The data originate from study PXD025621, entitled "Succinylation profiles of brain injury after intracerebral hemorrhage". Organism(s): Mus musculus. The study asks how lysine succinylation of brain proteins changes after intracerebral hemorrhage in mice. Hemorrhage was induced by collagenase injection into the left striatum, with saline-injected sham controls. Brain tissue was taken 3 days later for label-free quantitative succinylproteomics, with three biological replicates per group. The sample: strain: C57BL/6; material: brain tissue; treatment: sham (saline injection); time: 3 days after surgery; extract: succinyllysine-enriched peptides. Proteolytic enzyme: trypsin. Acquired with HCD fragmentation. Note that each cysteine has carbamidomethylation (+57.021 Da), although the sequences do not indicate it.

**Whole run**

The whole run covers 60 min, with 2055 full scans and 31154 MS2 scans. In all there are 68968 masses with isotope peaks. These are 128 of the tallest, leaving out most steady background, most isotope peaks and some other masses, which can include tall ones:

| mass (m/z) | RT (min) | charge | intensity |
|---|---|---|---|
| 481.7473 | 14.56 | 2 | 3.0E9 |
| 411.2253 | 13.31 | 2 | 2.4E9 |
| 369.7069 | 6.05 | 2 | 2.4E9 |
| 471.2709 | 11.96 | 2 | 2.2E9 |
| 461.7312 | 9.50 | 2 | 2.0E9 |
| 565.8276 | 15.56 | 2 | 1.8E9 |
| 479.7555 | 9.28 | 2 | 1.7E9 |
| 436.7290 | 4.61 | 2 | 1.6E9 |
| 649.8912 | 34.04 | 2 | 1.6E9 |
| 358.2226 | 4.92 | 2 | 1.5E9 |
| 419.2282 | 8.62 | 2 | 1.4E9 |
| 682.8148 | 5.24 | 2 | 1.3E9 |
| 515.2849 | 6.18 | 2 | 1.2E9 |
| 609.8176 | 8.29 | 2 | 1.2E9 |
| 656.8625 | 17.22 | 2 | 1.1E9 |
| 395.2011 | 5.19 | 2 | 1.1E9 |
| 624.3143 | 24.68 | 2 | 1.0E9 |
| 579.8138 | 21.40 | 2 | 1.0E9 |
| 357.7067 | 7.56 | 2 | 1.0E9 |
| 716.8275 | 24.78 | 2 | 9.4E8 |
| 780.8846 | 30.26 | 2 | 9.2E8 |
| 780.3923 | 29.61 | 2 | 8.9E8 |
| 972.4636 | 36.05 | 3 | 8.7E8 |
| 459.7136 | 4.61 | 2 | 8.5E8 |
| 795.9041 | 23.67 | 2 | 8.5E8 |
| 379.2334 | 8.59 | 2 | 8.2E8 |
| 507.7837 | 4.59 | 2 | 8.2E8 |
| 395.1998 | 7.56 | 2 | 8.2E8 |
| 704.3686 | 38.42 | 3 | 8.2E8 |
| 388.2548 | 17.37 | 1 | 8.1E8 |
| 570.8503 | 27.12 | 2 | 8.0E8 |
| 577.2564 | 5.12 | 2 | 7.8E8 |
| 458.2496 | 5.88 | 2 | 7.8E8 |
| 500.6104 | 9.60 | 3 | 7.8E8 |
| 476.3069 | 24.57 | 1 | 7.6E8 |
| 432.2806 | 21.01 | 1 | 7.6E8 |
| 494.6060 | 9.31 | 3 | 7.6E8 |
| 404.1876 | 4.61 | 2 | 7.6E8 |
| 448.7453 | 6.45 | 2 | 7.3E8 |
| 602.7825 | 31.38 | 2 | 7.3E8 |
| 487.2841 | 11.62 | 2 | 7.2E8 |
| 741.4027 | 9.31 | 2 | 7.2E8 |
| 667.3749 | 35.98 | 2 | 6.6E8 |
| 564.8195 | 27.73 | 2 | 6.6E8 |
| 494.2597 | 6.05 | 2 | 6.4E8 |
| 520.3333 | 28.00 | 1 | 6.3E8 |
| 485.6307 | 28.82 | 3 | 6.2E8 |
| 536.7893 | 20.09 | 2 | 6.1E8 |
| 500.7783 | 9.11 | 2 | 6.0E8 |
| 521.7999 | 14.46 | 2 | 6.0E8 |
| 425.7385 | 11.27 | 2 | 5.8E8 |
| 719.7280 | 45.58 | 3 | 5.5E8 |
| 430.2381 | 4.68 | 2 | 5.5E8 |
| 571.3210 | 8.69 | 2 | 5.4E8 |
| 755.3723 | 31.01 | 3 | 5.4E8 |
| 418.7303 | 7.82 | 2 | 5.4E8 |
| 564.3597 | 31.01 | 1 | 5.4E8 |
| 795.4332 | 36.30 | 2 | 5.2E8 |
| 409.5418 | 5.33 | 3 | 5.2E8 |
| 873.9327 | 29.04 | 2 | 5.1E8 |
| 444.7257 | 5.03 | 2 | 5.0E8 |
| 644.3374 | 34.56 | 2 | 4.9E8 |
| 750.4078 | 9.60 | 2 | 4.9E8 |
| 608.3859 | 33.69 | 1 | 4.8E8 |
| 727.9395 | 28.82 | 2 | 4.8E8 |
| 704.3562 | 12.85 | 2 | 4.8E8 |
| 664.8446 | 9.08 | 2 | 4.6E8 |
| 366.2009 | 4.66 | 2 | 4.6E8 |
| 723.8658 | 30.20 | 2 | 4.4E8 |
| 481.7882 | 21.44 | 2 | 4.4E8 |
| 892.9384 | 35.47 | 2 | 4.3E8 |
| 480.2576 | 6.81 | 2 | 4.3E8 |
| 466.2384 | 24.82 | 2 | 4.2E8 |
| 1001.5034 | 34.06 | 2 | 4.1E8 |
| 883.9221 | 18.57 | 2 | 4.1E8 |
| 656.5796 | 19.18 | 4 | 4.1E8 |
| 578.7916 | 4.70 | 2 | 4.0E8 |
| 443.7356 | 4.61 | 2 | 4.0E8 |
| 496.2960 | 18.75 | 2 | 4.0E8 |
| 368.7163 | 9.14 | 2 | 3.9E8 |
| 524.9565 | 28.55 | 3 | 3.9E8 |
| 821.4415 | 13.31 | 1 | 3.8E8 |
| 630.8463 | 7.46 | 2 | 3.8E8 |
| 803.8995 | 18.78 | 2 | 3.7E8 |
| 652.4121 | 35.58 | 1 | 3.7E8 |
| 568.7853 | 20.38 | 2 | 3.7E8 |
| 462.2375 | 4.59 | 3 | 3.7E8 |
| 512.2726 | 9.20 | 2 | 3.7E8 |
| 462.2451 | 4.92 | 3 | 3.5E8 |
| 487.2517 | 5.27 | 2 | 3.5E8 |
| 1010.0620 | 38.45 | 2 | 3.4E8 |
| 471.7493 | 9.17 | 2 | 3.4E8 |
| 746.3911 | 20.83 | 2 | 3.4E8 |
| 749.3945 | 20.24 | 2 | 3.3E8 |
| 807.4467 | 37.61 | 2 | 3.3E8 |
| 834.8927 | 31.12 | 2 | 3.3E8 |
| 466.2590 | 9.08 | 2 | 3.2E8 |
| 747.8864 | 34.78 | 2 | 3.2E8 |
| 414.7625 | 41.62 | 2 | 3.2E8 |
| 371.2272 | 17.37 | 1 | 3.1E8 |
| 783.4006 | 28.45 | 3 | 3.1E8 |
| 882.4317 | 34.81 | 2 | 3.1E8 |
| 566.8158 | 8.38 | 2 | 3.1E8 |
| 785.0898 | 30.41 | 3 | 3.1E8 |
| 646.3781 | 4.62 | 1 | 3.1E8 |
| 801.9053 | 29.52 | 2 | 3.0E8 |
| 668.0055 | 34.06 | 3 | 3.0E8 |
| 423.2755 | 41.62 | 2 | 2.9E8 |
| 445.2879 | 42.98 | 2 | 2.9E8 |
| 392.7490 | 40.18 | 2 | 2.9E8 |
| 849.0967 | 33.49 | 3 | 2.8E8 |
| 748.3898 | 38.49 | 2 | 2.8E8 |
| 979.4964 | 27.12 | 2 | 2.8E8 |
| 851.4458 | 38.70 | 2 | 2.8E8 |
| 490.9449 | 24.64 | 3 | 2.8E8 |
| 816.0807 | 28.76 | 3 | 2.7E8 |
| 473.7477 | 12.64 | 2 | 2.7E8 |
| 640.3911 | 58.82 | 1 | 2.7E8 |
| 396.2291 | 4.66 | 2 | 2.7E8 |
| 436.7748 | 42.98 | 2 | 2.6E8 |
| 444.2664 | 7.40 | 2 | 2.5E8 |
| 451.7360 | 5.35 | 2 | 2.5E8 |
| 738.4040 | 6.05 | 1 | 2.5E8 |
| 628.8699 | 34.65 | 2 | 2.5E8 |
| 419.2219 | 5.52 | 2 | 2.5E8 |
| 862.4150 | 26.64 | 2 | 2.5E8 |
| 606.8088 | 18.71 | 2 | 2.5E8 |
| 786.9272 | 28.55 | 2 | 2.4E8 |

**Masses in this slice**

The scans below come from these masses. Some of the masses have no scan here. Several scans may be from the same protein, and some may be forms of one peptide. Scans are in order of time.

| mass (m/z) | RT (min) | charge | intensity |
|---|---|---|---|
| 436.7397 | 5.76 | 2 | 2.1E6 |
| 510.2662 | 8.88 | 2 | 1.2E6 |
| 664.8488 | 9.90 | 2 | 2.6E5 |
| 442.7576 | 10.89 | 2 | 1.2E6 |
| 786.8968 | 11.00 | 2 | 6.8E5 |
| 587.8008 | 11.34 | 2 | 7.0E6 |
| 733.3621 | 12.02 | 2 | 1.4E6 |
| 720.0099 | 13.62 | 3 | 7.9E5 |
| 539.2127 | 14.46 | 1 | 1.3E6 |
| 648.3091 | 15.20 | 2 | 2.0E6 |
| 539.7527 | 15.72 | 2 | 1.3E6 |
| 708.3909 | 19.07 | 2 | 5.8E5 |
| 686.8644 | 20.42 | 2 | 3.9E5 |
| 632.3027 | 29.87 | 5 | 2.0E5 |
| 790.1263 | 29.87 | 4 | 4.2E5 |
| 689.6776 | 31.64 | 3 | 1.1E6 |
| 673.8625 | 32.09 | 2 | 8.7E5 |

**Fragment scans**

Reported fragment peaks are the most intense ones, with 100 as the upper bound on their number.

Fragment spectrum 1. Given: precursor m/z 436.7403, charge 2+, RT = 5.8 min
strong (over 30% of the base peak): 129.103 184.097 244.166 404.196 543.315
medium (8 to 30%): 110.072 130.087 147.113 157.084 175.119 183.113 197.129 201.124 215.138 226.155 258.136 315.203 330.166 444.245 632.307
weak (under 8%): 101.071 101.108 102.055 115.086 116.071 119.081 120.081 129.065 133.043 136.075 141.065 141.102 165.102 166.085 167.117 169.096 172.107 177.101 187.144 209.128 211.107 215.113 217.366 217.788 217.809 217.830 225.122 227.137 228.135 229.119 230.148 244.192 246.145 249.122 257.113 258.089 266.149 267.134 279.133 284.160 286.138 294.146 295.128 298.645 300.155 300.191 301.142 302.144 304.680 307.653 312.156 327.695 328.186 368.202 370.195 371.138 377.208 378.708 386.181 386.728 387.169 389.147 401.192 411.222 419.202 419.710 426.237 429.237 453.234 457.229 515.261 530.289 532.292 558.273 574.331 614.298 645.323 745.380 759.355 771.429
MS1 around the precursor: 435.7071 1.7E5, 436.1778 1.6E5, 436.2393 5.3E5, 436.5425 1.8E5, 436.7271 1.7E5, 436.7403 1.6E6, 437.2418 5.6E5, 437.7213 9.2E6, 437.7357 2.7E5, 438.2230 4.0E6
Leading candidate: TK[+100.0160]VEAPK
Probability correct: 99%
Fragment ions: 101.108 [immonium K] | 102.055 [immonium E] | 129.103 [y1-H2O] | 130.087 [y1-NH3] | 147.113 [y1] | 226.155 [y2-H2O] | 227.137 [y2-NH3] | 244.166 [y2] | 300.155 [int. VEA] | 312.156 [b2-H2O] | 315.203 [y3] | 330.166 [b2] | 377.208 [y6-H2O^2+] | 411.222 [b3-H2O] | 426.237 [y4-H2O] | 429.237 [b3] | 444.245 [y4] | 457.229 [int. K[+100.0160]VE] | 543.315 [y5] | 558.273 [b4] | 771.429 [y6]

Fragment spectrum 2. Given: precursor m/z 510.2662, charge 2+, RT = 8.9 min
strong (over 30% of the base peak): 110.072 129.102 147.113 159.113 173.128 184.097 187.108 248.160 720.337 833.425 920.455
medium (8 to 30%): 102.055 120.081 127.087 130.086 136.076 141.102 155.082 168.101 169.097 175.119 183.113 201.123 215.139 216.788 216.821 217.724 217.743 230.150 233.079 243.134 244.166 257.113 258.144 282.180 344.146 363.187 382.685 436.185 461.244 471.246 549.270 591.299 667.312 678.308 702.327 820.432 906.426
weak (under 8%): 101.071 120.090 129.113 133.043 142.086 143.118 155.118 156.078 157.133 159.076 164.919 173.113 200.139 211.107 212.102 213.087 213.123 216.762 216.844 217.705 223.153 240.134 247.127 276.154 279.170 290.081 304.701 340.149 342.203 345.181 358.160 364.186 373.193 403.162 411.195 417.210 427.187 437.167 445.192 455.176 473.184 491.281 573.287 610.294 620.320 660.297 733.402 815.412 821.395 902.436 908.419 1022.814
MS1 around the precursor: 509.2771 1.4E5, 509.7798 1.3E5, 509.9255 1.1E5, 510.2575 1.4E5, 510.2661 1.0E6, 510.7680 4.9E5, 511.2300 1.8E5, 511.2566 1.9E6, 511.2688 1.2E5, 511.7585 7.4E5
Leading candidate: VSLEK[+100.0160]DTK
Probability correct: 99%
Fragment ions: 102.055 [immonium E] | 129.102 [y1-H2O] | 130.086 [y1-NH3] | 147.113 [y1] | 159.113 [a2] | 169.097 [b2-H2O] | 187.108 [b2] | 230.150 [y2-H2O] | 248.160 [y2] | 282.180 [b3-H2O] | 363.187 [y3] | 445.192 [int. K[+100.0160]DT] | 455.176 [int. EK[+100.0160]D-H2O] | 471.246 [int. LEK[+100.0160]] | 473.184 [int. EK[+100.0160]D] | 573.287 [y4-H2O] | 591.299 [y4] | 702.327 [y5-H2O] | 720.337 [y5] | 815.412 [y6-H2O] | 833.425 [y6] | 902.436 [y7-H2O] | 920.455 [y7]
Likely interfering peptide: LSGPGGSGSFR [z=2] - 175.119 [y1] | 201.123 [b2] | 258.144 [b3] | 610.294 [y6] | 667.312 [y7] | 908.419 [y10]

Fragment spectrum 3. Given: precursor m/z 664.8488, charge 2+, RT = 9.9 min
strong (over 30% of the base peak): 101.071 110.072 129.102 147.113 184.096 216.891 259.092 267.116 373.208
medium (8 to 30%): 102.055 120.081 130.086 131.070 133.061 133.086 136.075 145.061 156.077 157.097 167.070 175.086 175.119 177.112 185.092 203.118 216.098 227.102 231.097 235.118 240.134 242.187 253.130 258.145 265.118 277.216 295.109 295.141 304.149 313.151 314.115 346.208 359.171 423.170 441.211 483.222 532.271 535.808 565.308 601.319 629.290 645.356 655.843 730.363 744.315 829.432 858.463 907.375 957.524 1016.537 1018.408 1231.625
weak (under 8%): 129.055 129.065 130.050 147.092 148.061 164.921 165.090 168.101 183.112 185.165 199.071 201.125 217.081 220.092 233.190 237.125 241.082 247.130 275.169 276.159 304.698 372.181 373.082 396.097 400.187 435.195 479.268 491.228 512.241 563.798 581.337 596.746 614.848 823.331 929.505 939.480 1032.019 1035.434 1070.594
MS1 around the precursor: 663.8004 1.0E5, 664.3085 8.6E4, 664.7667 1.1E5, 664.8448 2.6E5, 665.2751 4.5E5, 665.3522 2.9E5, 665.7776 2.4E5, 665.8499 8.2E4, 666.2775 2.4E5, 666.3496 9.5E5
Leading candidate: EEIKVEK[+100.0160]PEK
Probability correct: 99%
Fragment ions: 102.055 [a1] | 129.102 [y1-H2O] | 130.086 [y1-NH3] | 147.113 [y1] | 231.097 [a2] | 241.082 [b2-H2O] | 258.145 [y2-H2O] | 259.092 [b2] | 276.159 [y2] | 372.181 [b3] | 373.208 [y3] | 479.268 [y7^2+] | 535.808 [y8^2+] | 581.337 [b5-H2O] | 601.319 [y4] | 655.843 [precursor-H2O^2+] | 730.363 [y5] | 829.432 [y6] | 939.480 [b7-NH3] | 957.524 [y7] | 1070.594 [y8]

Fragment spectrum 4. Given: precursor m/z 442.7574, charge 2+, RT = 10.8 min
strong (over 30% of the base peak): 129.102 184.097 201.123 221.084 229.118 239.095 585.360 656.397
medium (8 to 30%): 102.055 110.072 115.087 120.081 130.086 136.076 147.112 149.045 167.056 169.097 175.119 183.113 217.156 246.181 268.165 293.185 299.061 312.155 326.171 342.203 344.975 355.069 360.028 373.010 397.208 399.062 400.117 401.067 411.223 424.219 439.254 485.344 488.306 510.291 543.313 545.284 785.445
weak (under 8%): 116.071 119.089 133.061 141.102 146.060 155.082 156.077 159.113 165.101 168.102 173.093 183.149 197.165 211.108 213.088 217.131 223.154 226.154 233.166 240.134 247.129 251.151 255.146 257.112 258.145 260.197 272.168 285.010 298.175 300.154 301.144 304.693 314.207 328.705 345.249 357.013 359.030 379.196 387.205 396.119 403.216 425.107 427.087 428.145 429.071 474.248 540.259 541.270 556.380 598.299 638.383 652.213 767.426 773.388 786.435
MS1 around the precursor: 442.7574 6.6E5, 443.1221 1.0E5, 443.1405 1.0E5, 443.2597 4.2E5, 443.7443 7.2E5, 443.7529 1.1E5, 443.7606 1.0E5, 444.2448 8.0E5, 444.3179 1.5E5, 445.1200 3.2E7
Leading candidate: VEAPK[+100.0160]LK
Probability correct: 99%
Fragment ions: 102.055 [immonium E] | 129.102 [y1-H2O] | 130.086 [y1-NH3] | 147.112 [y1] | 201.123 [a2] | 211.108 [b2-H2O] | 229.118 [b2] | 260.197 [y2] | 293.185 [y4^2+] | 300.154 [b3] | 328.705 [y5^2+] | 379.196 [b4-H2O] | 397.208 [b4] | 439.254 [int. PK[+100.0160]L] | 488.306 [y3] | 510.291 [int. APK[+100.0160]L] | 585.360 [y4] | 656.397 [y5] | 767.426 [y6-H2O] | 785.445 [y6]

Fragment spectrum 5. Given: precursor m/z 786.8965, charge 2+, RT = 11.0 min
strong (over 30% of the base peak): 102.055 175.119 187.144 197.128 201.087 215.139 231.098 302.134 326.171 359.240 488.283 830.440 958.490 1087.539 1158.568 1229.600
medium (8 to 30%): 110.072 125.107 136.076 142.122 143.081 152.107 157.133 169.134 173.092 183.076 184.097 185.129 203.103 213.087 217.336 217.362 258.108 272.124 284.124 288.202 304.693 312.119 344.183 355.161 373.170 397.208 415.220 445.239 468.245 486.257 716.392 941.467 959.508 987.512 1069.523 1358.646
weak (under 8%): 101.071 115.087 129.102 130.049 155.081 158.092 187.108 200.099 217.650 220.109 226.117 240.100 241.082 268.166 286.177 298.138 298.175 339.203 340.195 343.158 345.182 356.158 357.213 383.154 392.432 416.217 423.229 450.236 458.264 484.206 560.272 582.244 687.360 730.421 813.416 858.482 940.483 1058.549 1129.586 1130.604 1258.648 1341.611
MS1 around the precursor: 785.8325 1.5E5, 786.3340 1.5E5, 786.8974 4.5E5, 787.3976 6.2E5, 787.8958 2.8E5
Leading candidate: LTEAAEQNK[+100.0160]EAIR
Probability correct: 99%
Fragment ions: 101.071 [immonium Q] | 102.055 [immonium E] | 115.087 [int. AA-CO] | 143.081 [int. AA] | 157.133 [int. AI-CO] | 158.092 [y1-NH3] | 173.092 [int. EA-CO] | 175.119 [y1] | 183.076 [int. EA-H2O] | 185.129 [int. AI] | 187.144 [a2] | 197.128 [b2-H2O] | 201.087 [int. EA] | 203.103 [int. TE-CO] | 213.087 [int. TE-H2O] | 215.139 [b2] | 231.098 [int. TE] | 258.108 [int. EQ] | 272.124 [int. EAA] | 284.124 [int. TEA-H2O] | 288.202 [y2] | 302.134 [int. TEA] | 326.171 [b3-H2O] | 344.183 [b3] | 359.240 [y3] | 373.170 [int. TEAA] | 397.208 [b4-H2O] | 415.220 [b4] | 458.264 [a5] | 468.245 [b5-H2O] | 486.257 [b5] | 488.283 [y4] | 716.392 [y5] | 813.416 [y6-NH3] | 830.440 [y6] | 940.483 [y7-H2O] | 941.467 [y7-NH3] | 958.490 [y7] | 1069.523 [y8-H2O] | 1087.539 [y8] | 1158.568 [y9] | 1229.600 [y10] | 1341.611 [y11-NH3] | 1358.646 [y11]

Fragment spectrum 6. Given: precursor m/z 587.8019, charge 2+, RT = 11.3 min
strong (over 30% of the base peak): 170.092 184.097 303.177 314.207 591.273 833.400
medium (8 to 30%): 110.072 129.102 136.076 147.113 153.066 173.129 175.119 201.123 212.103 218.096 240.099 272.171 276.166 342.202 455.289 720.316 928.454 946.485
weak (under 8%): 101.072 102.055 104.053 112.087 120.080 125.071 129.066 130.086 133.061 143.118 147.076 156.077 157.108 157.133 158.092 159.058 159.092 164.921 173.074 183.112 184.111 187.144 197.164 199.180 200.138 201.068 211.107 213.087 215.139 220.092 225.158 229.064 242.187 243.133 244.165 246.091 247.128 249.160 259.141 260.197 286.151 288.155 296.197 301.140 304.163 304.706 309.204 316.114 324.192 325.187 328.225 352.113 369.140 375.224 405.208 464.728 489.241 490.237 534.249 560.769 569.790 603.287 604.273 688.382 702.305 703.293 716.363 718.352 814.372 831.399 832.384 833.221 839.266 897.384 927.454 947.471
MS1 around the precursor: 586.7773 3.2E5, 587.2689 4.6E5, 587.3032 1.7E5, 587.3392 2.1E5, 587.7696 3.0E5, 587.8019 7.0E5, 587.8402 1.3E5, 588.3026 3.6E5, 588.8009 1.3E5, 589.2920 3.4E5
Leading candidate: K[+100.0160]LLEGEETR
Probability correct: 99%
Fragment ions: 102.055 [immonium E] | 112.087 [immonium R-NH3] | 157.108 [y1-H2O] | 158.092 [y1-NH3] | 175.119 [y1] | 201.123 [a1] | 259.141 [y2-NH3] | 276.166 [y2] | 314.207 [a2] | 316.114 [int. EGE] | 324.192 [b2-H2O] | 342.202 [b2] | 405.208 [y3] | 455.289 [b3] | 534.249 [y4] | 591.273 [y5] | 702.305 [y6-H2O] | 703.293 [y6-NH3] | 720.316 [y6] | 833.400 [y7] | 946.485 [y8]

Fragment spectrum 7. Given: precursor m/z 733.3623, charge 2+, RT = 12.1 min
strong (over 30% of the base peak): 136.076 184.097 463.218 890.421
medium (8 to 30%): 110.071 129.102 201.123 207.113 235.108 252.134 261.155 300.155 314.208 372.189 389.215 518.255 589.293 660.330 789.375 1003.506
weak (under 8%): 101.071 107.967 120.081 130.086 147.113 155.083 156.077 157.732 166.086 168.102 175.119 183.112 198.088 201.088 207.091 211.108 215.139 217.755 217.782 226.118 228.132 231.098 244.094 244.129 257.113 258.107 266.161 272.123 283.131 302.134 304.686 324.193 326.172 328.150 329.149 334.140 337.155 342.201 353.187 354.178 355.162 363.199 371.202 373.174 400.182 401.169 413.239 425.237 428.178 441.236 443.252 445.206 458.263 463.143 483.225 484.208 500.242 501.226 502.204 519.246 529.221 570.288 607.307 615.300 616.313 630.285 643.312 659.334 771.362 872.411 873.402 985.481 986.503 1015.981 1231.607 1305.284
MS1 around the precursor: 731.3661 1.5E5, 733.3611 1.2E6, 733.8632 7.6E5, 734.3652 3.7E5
Leading candidate: YAK[+100.0160]LTEAAEQNK
Probability correct: 99%
Fragment ions: 101.071 [immonium Q] | 129.102 [y1-H2O] | 130.086 [y1-NH3] | 136.076 [immonium Y] | 147.113 [y1] | 201.088 [int. EA] | 207.113 [a2] | 215.139 [int. LT] | 231.098 [int. TE] | 235.108 [b2] | 244.129 [y2-NH3] | 258.107 [int. EQ] | 261.155 [y2] | 272.123 [int. EAA] | 300.155 [int. AK[+100.0160]] | 302.134 [int. TEA] | 314.208 [int. K[+100.0160]L-CO] | 342.201 [int. K[+100.0160]L] | 371.202 [y3-H2O] | 372.189 [y3-NH3] | 373.174 [int. TEAA] | 389.215 [y3] | 400.182 [int. AAEQ] | 401.169 [int. EAAE] | 413.239 [int. AK[+100.0160]L] | 425.237 [int. K[+100.0160]LT-H2O] | 443.252 [int. K[+100.0160]LT] | 445.206 [b3-H2O] | 463.218 [b3] | 500.242 [y4-H2O] | 501.226 [y4-NH3] | 518.255 [y4] | 589.293 [y5] | 607.307 [y10-H2O^2+] | 616.313 [y10^2+] | 643.312 [y6-NH3] | 659.334 [b5-H2O] | 660.330 [y6] | 771.362 [y7-H2O] | 789.375 [y7] | 872.411 [y8-H2O] | 873.402 [y8-NH3] | 890.421 [y8] | 985.481 [y9-H2O] | 1003.506 [y9] | 1231.607 [y10]

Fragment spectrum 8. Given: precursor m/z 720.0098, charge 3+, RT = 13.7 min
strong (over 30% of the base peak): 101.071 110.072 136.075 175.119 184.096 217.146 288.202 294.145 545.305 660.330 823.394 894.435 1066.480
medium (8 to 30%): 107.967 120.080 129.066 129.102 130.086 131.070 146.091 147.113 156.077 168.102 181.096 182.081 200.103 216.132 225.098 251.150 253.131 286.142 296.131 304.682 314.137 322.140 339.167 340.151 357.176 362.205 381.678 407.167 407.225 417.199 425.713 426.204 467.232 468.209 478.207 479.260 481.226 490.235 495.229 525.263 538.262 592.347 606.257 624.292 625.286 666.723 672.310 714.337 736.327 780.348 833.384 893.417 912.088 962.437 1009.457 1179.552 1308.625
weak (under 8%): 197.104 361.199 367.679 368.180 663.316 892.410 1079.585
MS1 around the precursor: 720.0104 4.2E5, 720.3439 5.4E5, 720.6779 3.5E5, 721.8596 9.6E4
Leading candidate: QK[+100.0160]QASHAQLGDAYDQEIR
Probability correct: 99%
Fragment ions: 101.071 [a1] | 110.072 [immonium H] | 136.075 [immonium Y] | 175.119 [y1] | 197.104 [int. SH-CO] | 200.103 [int. QA] | 225.098 [int. SH] | 288.202 [y2] | 339.167 [b2-H2O] | 340.151 [b2-NH3] | 357.176 [b2] | 381.678 [b6-H2O^2+] | 417.199 [b7-H2O^2+] | 426.204 [b7^2+] | 467.232 [b3-H2O] | 468.209 [b3-NH3] | 481.226 [b8-H2O^2+] | 490.235 [b8^2+] | 538.262 [b4-H2O] | 545.305 [y4] | 624.292 [b11-NH3^2+] | 625.286 [b5-H2O] | 660.330 [y5] | 714.337 [precursor-NH3^3+] | 823.394 [y6] | 833.384 [b7-H2O] | 892.410 [y16-H2O^2+] | 894.435 [y7] | 962.437 [b8-NH3] | 1009.457 [y8] | 1066.480 [y9] | 1179.552 [y10]

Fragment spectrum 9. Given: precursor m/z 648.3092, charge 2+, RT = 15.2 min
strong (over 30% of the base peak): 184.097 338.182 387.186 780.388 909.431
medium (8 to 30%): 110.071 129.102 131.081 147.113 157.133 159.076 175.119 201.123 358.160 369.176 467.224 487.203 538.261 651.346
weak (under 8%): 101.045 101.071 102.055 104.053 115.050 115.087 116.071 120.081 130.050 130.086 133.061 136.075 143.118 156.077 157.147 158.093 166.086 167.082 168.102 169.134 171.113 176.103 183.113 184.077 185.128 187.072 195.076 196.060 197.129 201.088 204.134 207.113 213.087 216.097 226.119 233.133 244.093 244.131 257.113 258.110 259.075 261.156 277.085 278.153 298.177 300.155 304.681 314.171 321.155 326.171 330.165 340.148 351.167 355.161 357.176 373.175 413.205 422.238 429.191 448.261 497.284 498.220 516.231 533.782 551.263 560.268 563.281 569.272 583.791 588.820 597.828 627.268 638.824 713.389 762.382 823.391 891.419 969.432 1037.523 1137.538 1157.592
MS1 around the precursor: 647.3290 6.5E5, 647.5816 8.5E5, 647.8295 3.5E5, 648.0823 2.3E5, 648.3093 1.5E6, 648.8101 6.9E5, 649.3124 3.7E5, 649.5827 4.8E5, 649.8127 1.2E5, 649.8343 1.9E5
Leading candidate: SAK[+100.0160]EEIAEYR
Probability correct: 99%
Fragment ions: 102.055 [immonium E] | 131.081 [a2] | 136.075 [immonium Y] | 157.133 [int. IA-CO] | 158.093 [y1-NH3] | 159.076 [b2] | 175.119 [y1] | 185.128 [int. IA] | 201.088 [int. AE] | 300.155 [int. AK[+100.0160]] | 314.171 [int. EIA] | 321.155 [y2-NH3] | 330.165 [int. K[+100.0160]E-CO] | 338.182 [y2] | 340.148 [int. K[+100.0160]E-H2O] | 358.160 [int. K[+100.0160]E] | 369.176 [b3-H2O] | 387.186 [b3] | 467.224 [y3] | 487.203 [int. K[+100.0160]EE] | 498.220 [b4-H2O] | 516.231 [b4] | 538.261 [y4] | 560.268 [y8-H2O^2+] | 569.272 [y8^2+] | 627.268 [b5-H2O] | 651.346 [y5] | 762.382 [y6-H2O] | 780.388 [y6] | 891.419 [y7-H2O] | 909.431 [y7] | 1137.538 [y8]

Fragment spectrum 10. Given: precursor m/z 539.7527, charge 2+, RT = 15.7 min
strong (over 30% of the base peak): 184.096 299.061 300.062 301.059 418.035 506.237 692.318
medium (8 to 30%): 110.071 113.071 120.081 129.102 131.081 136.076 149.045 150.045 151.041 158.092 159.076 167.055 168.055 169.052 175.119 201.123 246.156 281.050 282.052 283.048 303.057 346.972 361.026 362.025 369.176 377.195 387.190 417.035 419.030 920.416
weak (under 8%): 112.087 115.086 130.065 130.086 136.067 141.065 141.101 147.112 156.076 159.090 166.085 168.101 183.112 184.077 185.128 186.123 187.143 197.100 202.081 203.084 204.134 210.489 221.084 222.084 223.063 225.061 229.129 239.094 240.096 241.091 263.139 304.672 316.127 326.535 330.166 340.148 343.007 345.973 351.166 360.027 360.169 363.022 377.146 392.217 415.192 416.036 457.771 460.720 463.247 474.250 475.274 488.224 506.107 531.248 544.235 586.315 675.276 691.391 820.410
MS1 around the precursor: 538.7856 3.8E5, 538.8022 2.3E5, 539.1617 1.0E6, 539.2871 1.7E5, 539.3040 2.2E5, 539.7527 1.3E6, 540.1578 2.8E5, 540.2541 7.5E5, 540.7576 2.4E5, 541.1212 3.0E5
Leading candidate: GTK[+100.0160]WEMAR
Probability correct: 99%
Fragment ions: 112.087 [immonium R-NH3] | 131.081 [a2] | 141.065 [b2-H2O] | 158.092 [y1-NH3] | 159.076 [b2] | 159.090 [immonium W] | 175.119 [y1] | 229.129 [y2-NH3] | 246.156 [y2] | 360.169 [y3-NH3] | 369.176 [b3-H2O] | 377.195 [y3] | 387.190 [b3] | 460.720 [y6^2+] | 488.224 [y4-H2O] | 506.237 [y4] | 531.248 [precursor-NH3^2+] | 675.276 [int. K[+100.0160]WEM] | 692.318 [y5] | 920.416 [y6]

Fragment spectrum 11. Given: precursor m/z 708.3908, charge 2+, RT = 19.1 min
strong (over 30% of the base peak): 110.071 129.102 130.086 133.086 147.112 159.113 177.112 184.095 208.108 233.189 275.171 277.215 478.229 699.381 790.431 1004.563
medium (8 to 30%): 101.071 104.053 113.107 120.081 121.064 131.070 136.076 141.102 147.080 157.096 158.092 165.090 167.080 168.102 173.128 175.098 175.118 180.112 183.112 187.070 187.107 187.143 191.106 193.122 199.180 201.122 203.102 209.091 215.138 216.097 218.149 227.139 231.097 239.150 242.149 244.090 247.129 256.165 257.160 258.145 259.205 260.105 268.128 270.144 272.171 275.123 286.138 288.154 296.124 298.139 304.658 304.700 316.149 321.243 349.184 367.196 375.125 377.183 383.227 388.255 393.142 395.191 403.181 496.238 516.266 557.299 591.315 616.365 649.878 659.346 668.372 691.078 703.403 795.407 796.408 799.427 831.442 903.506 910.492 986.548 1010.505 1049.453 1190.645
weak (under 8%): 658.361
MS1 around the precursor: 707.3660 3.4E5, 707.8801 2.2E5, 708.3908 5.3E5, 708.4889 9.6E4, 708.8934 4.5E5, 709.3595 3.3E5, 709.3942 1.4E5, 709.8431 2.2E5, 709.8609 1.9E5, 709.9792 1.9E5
Leading candidate: QPSVTISSK[+100.0160]IQK
Probability correct: 99%
Fragment ions: 101.071 [a1] | 129.102 [y1-H2O] | 130.086 [y1-NH3] | 147.112 [y1] | 208.108 [b2-H2O] | 209.091 [b2-NH3] | 257.160 [y2-H2O] | 258.145 [y2-NH3] | 270.144 [int. SVT-H2O] | 275.171 [y2] | 288.154 [int. SVT] | 296.124 [b3-NH3] | 388.255 [y3] | 395.191 [b4-NH3] | 403.181 [int. SSK[+100.0160]] | 496.238 [b5-NH3] | 516.266 [int. ISSK[+100.0160]] | 616.365 [y4] | 699.381 [precursor-H2O^2+] | 703.403 [y5] | 790.431 [y6] | 903.506 [y7] | 986.548 [y8-H2O] | 1004.563 [y8] | 1010.505 [b9-H2O] | 1190.645 [y10]

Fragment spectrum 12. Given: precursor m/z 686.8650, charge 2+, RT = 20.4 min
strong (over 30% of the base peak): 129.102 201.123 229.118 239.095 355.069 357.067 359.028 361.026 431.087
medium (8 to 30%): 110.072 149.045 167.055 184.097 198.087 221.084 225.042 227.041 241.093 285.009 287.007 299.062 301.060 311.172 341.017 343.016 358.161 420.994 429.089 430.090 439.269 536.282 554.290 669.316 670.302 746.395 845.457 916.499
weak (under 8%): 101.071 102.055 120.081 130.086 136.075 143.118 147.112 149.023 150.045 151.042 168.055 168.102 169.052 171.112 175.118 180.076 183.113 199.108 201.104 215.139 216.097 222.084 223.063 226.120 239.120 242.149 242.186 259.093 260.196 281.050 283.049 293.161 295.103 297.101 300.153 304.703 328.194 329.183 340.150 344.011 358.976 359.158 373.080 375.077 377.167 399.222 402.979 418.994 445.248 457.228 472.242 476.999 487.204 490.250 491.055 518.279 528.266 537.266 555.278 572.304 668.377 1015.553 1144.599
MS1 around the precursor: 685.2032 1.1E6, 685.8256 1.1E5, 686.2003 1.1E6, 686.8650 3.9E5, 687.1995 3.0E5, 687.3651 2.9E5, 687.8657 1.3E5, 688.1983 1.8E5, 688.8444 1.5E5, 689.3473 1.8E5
Leading candidate: VEEVAVK[+100.0160]EEIK
Probability correct: 90%
Fragment ions: 102.055 [immonium E] | 129.102 [y1-H2O] | 130.086 [y1-NH3] | 147.112 [y1] | 201.123 [a2] | 229.118 [b2] | 242.186 [y2-H2O] | 260.196 [y2] | 340.150 [b3-H2O] | 358.161 [b3] | 457.228 [b4] | 518.279 [y4] | 528.266 [b5] | 746.395 [y5] | 845.457 [y6] | 916.499 [y7] | 1015.553 [y8] | 1144.599 [y9]

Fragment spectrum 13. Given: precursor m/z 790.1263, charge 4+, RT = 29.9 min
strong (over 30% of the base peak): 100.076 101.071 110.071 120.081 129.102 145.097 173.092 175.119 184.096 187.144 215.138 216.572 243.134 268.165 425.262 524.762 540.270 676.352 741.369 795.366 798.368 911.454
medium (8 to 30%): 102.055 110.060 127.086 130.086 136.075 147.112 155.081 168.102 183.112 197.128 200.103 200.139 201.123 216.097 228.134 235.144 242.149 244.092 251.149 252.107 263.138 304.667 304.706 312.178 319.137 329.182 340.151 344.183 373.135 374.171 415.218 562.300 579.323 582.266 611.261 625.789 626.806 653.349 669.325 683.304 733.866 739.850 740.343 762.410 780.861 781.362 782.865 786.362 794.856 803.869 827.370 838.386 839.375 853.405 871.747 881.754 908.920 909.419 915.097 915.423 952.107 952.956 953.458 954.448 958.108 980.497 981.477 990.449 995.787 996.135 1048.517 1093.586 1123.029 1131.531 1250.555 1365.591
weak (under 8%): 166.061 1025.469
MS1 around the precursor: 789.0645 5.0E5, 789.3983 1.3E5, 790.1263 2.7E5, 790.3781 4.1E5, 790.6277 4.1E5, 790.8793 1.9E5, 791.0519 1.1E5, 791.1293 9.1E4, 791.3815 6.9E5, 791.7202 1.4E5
Leading candidate: ATLEMVNHEK[+100.0160]AQVQLDSDHLEEDIHR
Probability correct: 99%
Fragment ions: 101.071 [immonium Q] | 102.055 [immonium E] | 110.071 [immonium H] | 145.097 [a2] | 155.081 [b2-H2O] | 173.092 [b2] | 175.119 [y1] | 187.144 [int. TL-CO] | 197.128 [int. TL-H2O] | 200.103 [int. AQ] | 200.139 [int. QV-CO] | 215.138 [int. TL] | 228.134 [int. QV] | 242.149 [int. QL] | 243.134 [int. LE] | 251.149 [int. HL] | 252.107 [int. NH] | 268.165 [b3-H2O] | 312.178 [y2] | 344.183 [int. TLE] | 374.171 [int. LEM] | 415.218 [b4] | 425.262 [y3] | 524.762 [y8^2+] | 582.266 [y9^2+] | 625.789 [y10^2+] | 669.325 [y5] | 683.304 [y11^2+] | 739.850 [y12^2+] | 741.369 [b7-H2O] | 781.362 [y6-NH3] | 794.856 [y13-H2O^2+] | 795.366 [y13-NH3^2+] | 798.368 [y6] | 803.869 [y13^2+] | 838.386 [y20^3+] | 853.405 [y14^2+] | 908.920 [y15-NH3^2+] | 909.419 [y15-NH3^2+ isotope] | 911.454 [y7] | 915.097 [y22^3+] | 915.423 [y22^3+ isotope] | 952.956 [y16^2+] | 953.458 [y16^2+ isotope] | 954.448 [b16^2+] | 958.108 [y23^3+] | 995.787 [y24^3+] | 1025.469 [b9] | 1048.517 [y8] | 1123.029 [y18-NH3^2+] | 1131.531 [y18^2+] | 1250.555 [y10] | 1365.591 [y11]

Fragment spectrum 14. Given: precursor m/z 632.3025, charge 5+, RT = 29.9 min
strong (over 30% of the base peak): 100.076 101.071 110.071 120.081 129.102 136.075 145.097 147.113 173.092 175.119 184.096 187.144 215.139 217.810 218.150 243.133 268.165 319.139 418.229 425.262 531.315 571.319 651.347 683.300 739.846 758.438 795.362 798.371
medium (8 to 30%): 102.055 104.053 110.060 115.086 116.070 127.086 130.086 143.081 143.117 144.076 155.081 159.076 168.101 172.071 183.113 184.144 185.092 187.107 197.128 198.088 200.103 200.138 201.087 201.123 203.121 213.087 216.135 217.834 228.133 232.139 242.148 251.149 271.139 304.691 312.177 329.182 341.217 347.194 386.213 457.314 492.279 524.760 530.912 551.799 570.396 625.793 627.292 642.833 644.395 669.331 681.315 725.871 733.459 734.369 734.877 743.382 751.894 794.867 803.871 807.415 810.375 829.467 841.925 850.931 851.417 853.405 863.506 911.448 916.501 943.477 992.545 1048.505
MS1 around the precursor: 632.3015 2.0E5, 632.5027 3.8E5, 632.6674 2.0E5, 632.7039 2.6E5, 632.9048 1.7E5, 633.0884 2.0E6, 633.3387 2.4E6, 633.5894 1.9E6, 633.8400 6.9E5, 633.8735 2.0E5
The same neutral mass as scan 13, in a different charge state and at about the same time. The peaks in common include scan 13's y7, y8, y8^2+, y10^2+, y11^2+, y12^2+, y13^2+ and y14^2+.
Leading candidate: ATLEMVNHEK[+100.0160]AQVQLDSDHLEEDIHR
Probability correct: 99%
Fragment ions: 101.071 [immonium Q] | 102.055 [immonium E] | 104.053 [immonium M] | 110.071 [immonium H] | 145.097 [a2] | 155.081 [b2-H2O] | 173.092 [b2] | 175.119 [y1] | 268.165 [b3-H2O] | 312.177 [y2] | 341.217 [int. VQL] | 425.262 [y3] | 524.760 [y8^2+] | 625.793 [y10^2+] | 627.292 [b10^2+] | 669.331 [y5] | 683.300 [y11^2+] | 739.846 [y12^2+] | 794.867 [y13-H2O^2+] | 795.362 [y13-NH3^2+] | 798.371 [y6] | 803.871 [y13^2+] | 853.405 [y14^2+] | 911.448 [y7] | 1048.505 [y8]

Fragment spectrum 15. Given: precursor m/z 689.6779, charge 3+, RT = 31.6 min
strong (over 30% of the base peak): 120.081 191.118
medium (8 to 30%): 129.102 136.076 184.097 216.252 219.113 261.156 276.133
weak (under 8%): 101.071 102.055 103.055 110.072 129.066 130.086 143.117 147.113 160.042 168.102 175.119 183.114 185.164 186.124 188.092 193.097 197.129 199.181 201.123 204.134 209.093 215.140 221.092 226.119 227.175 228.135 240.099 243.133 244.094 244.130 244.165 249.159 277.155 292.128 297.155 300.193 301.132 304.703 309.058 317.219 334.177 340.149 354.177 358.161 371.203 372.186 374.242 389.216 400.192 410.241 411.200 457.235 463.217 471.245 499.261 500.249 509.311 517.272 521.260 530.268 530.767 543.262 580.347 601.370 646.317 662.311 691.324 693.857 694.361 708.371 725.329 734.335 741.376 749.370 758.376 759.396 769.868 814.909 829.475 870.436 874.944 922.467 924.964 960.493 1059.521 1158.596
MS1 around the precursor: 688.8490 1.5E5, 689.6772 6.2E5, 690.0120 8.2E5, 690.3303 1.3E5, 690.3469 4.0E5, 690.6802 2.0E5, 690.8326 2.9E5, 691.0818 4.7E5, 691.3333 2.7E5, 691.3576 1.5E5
Leading candidate: FAGYIEK[+100.0160]VHYLEQQNK
Probability correct: 99%
Fragment ions: 101.071 [immonium Q] | 102.055 [immonium E] | 110.072 [immonium H] | 120.081 [immonium F] | 129.066 [int. AG] | 129.102 [y1-H2O] | 130.086 [y1-NH3] | 136.076 [immonium Y] | 147.113 [y1] | 191.118 [a2] | 193.097 [int. GY-CO] | 215.140 [int. IE-CO] | 219.113 [b2] | 221.092 [int. GY] | 243.133 [int. IE] | 244.130 [y2-NH3] | 249.159 [int. YI-CO] | 261.156 [y2] | 276.133 [b3] | 277.155 [int. YI] | 292.128 [int. AGY] | 301.132 [int. HY] | 334.177 [int. GYI] | 340.149 [int. EK[+100.0160]-H2O] | 358.161 [int. EK[+100.0160]] | 371.203 [y6-H2O^2+] | 372.186 [y3-NH3] | 389.216 [y3] | 463.217 [int. GYIE] | 471.245 [int. IEK[+100.0160]] | 499.261 [y4-H2O] | 500.249 [y4-NH3] | 517.272 [y4] | 521.260 [y8-H2O^2+] | 530.268 [y8^2+] | 530.767 [y8^2+ isotope] | 646.317 [y5] | 693.857 [y10^2+] | 694.361 [y10^2+ isotope] | 741.376 [y6-H2O] | 749.370 [y11-H2O^2+] | 758.376 [y11^2+] | 759.396 [y6] | 814.909 [y12^2+] | 922.467 [y7] | 924.964 [y14^2+] | 960.493 [y15^2+] | 1059.521 [y8] | 1158.596 [y9]

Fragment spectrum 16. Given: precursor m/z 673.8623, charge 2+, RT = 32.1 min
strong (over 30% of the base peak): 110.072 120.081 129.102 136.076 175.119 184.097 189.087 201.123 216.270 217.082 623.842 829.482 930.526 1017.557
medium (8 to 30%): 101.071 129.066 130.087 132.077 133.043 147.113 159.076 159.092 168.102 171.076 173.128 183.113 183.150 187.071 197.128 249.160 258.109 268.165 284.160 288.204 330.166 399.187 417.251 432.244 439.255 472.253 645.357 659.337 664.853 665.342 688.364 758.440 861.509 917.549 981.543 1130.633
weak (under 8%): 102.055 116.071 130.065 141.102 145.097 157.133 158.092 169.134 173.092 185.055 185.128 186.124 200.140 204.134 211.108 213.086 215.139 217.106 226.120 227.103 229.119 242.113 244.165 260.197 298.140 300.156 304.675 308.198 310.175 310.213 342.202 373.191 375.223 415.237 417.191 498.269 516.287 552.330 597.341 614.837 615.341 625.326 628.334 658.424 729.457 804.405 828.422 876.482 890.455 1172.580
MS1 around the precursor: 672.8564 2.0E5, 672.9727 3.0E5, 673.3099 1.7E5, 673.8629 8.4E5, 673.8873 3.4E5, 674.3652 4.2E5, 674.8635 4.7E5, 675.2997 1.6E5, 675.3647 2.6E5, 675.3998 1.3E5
Leading candidate: TDISTALK[+100.0160]EIR
Probability correct: 99%
Fragment ions: 102.055 [immonium E] | 158.092 [y1-NH3] | 175.119 [y1] | 189.087 [a2] | 217.082 [b2] | 288.204 [y2] | 330.166 [b3] | 399.187 [b4-H2O] | 628.334 [y4-NH3] | 645.357 [y4] | 664.853 [precursor-H2O^2+] | 665.342 [precursor-NH3^2+] | 758.440 [y5] | 829.482 [y6] | 930.526 [y7] | 1017.557 [y8] | 1130.633 [y9]

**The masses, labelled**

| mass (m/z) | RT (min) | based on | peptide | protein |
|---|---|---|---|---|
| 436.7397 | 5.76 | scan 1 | TK[+100.0160]VEAPK | Nefm |
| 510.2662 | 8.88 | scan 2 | VSLEK[+100.0160]DTK | Nefm |
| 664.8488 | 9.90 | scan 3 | EEIKVEK[+100.0160]PEK | Nefm |
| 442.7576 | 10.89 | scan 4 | VEAPK[+100.0160]LK | Nefm |
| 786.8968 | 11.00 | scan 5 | LTEAAEQNK[+100.0160]EAIR | Nefm |
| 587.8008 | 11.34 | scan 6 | K[+100.0160]LLEGEETR | Nefm (or a close relative) |
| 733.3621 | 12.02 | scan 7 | YAK[+100.0160]LTEAAEQNK | Nefm |
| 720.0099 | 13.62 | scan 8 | QK[+100.0160]QASHAQLGDAYDQEIR | Nefm |
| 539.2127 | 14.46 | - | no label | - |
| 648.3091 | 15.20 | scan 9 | SAK[+100.0160]EEIAEYR | Nefm |
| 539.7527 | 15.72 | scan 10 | GTK[+100.0160]WEMAR | Nefm |
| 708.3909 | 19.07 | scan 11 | QPSVTISSK[+100.0160]IQK | Nefm |
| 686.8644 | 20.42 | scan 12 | VEEVAVK[+100.0160]EEIK | Nefm |
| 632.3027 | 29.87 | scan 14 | ATLEMVNHEK[+100.0160]AQVQLDSDHLEEDIHR | Nefm |
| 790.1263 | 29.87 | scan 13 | ATLEMVNHEK[+100.0160]AQVQLDSDHLEEDIHR | Nefm |
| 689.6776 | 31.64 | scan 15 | FAGYIEK[+100.0160]VHYLEQQNK | Nefm |
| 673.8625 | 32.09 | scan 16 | TDISTALK[+100.0160]EIR | Nefm |

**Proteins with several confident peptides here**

- Scans 1, 2, 3, 4, 5, 6, 7, 8, 9, 10, 11, 12, 13, 14, 15 and 16: 15 peptides of Neurofilament medium polypeptide (Nefm, P08553). These scans cover residues 110-125, 136-153, 157-182, 262-272, 294-319, 370-377, 401-409, 426-446, 586-602 and 688-695 of its 848 residues. 1 of the peptides could also come from a close relative.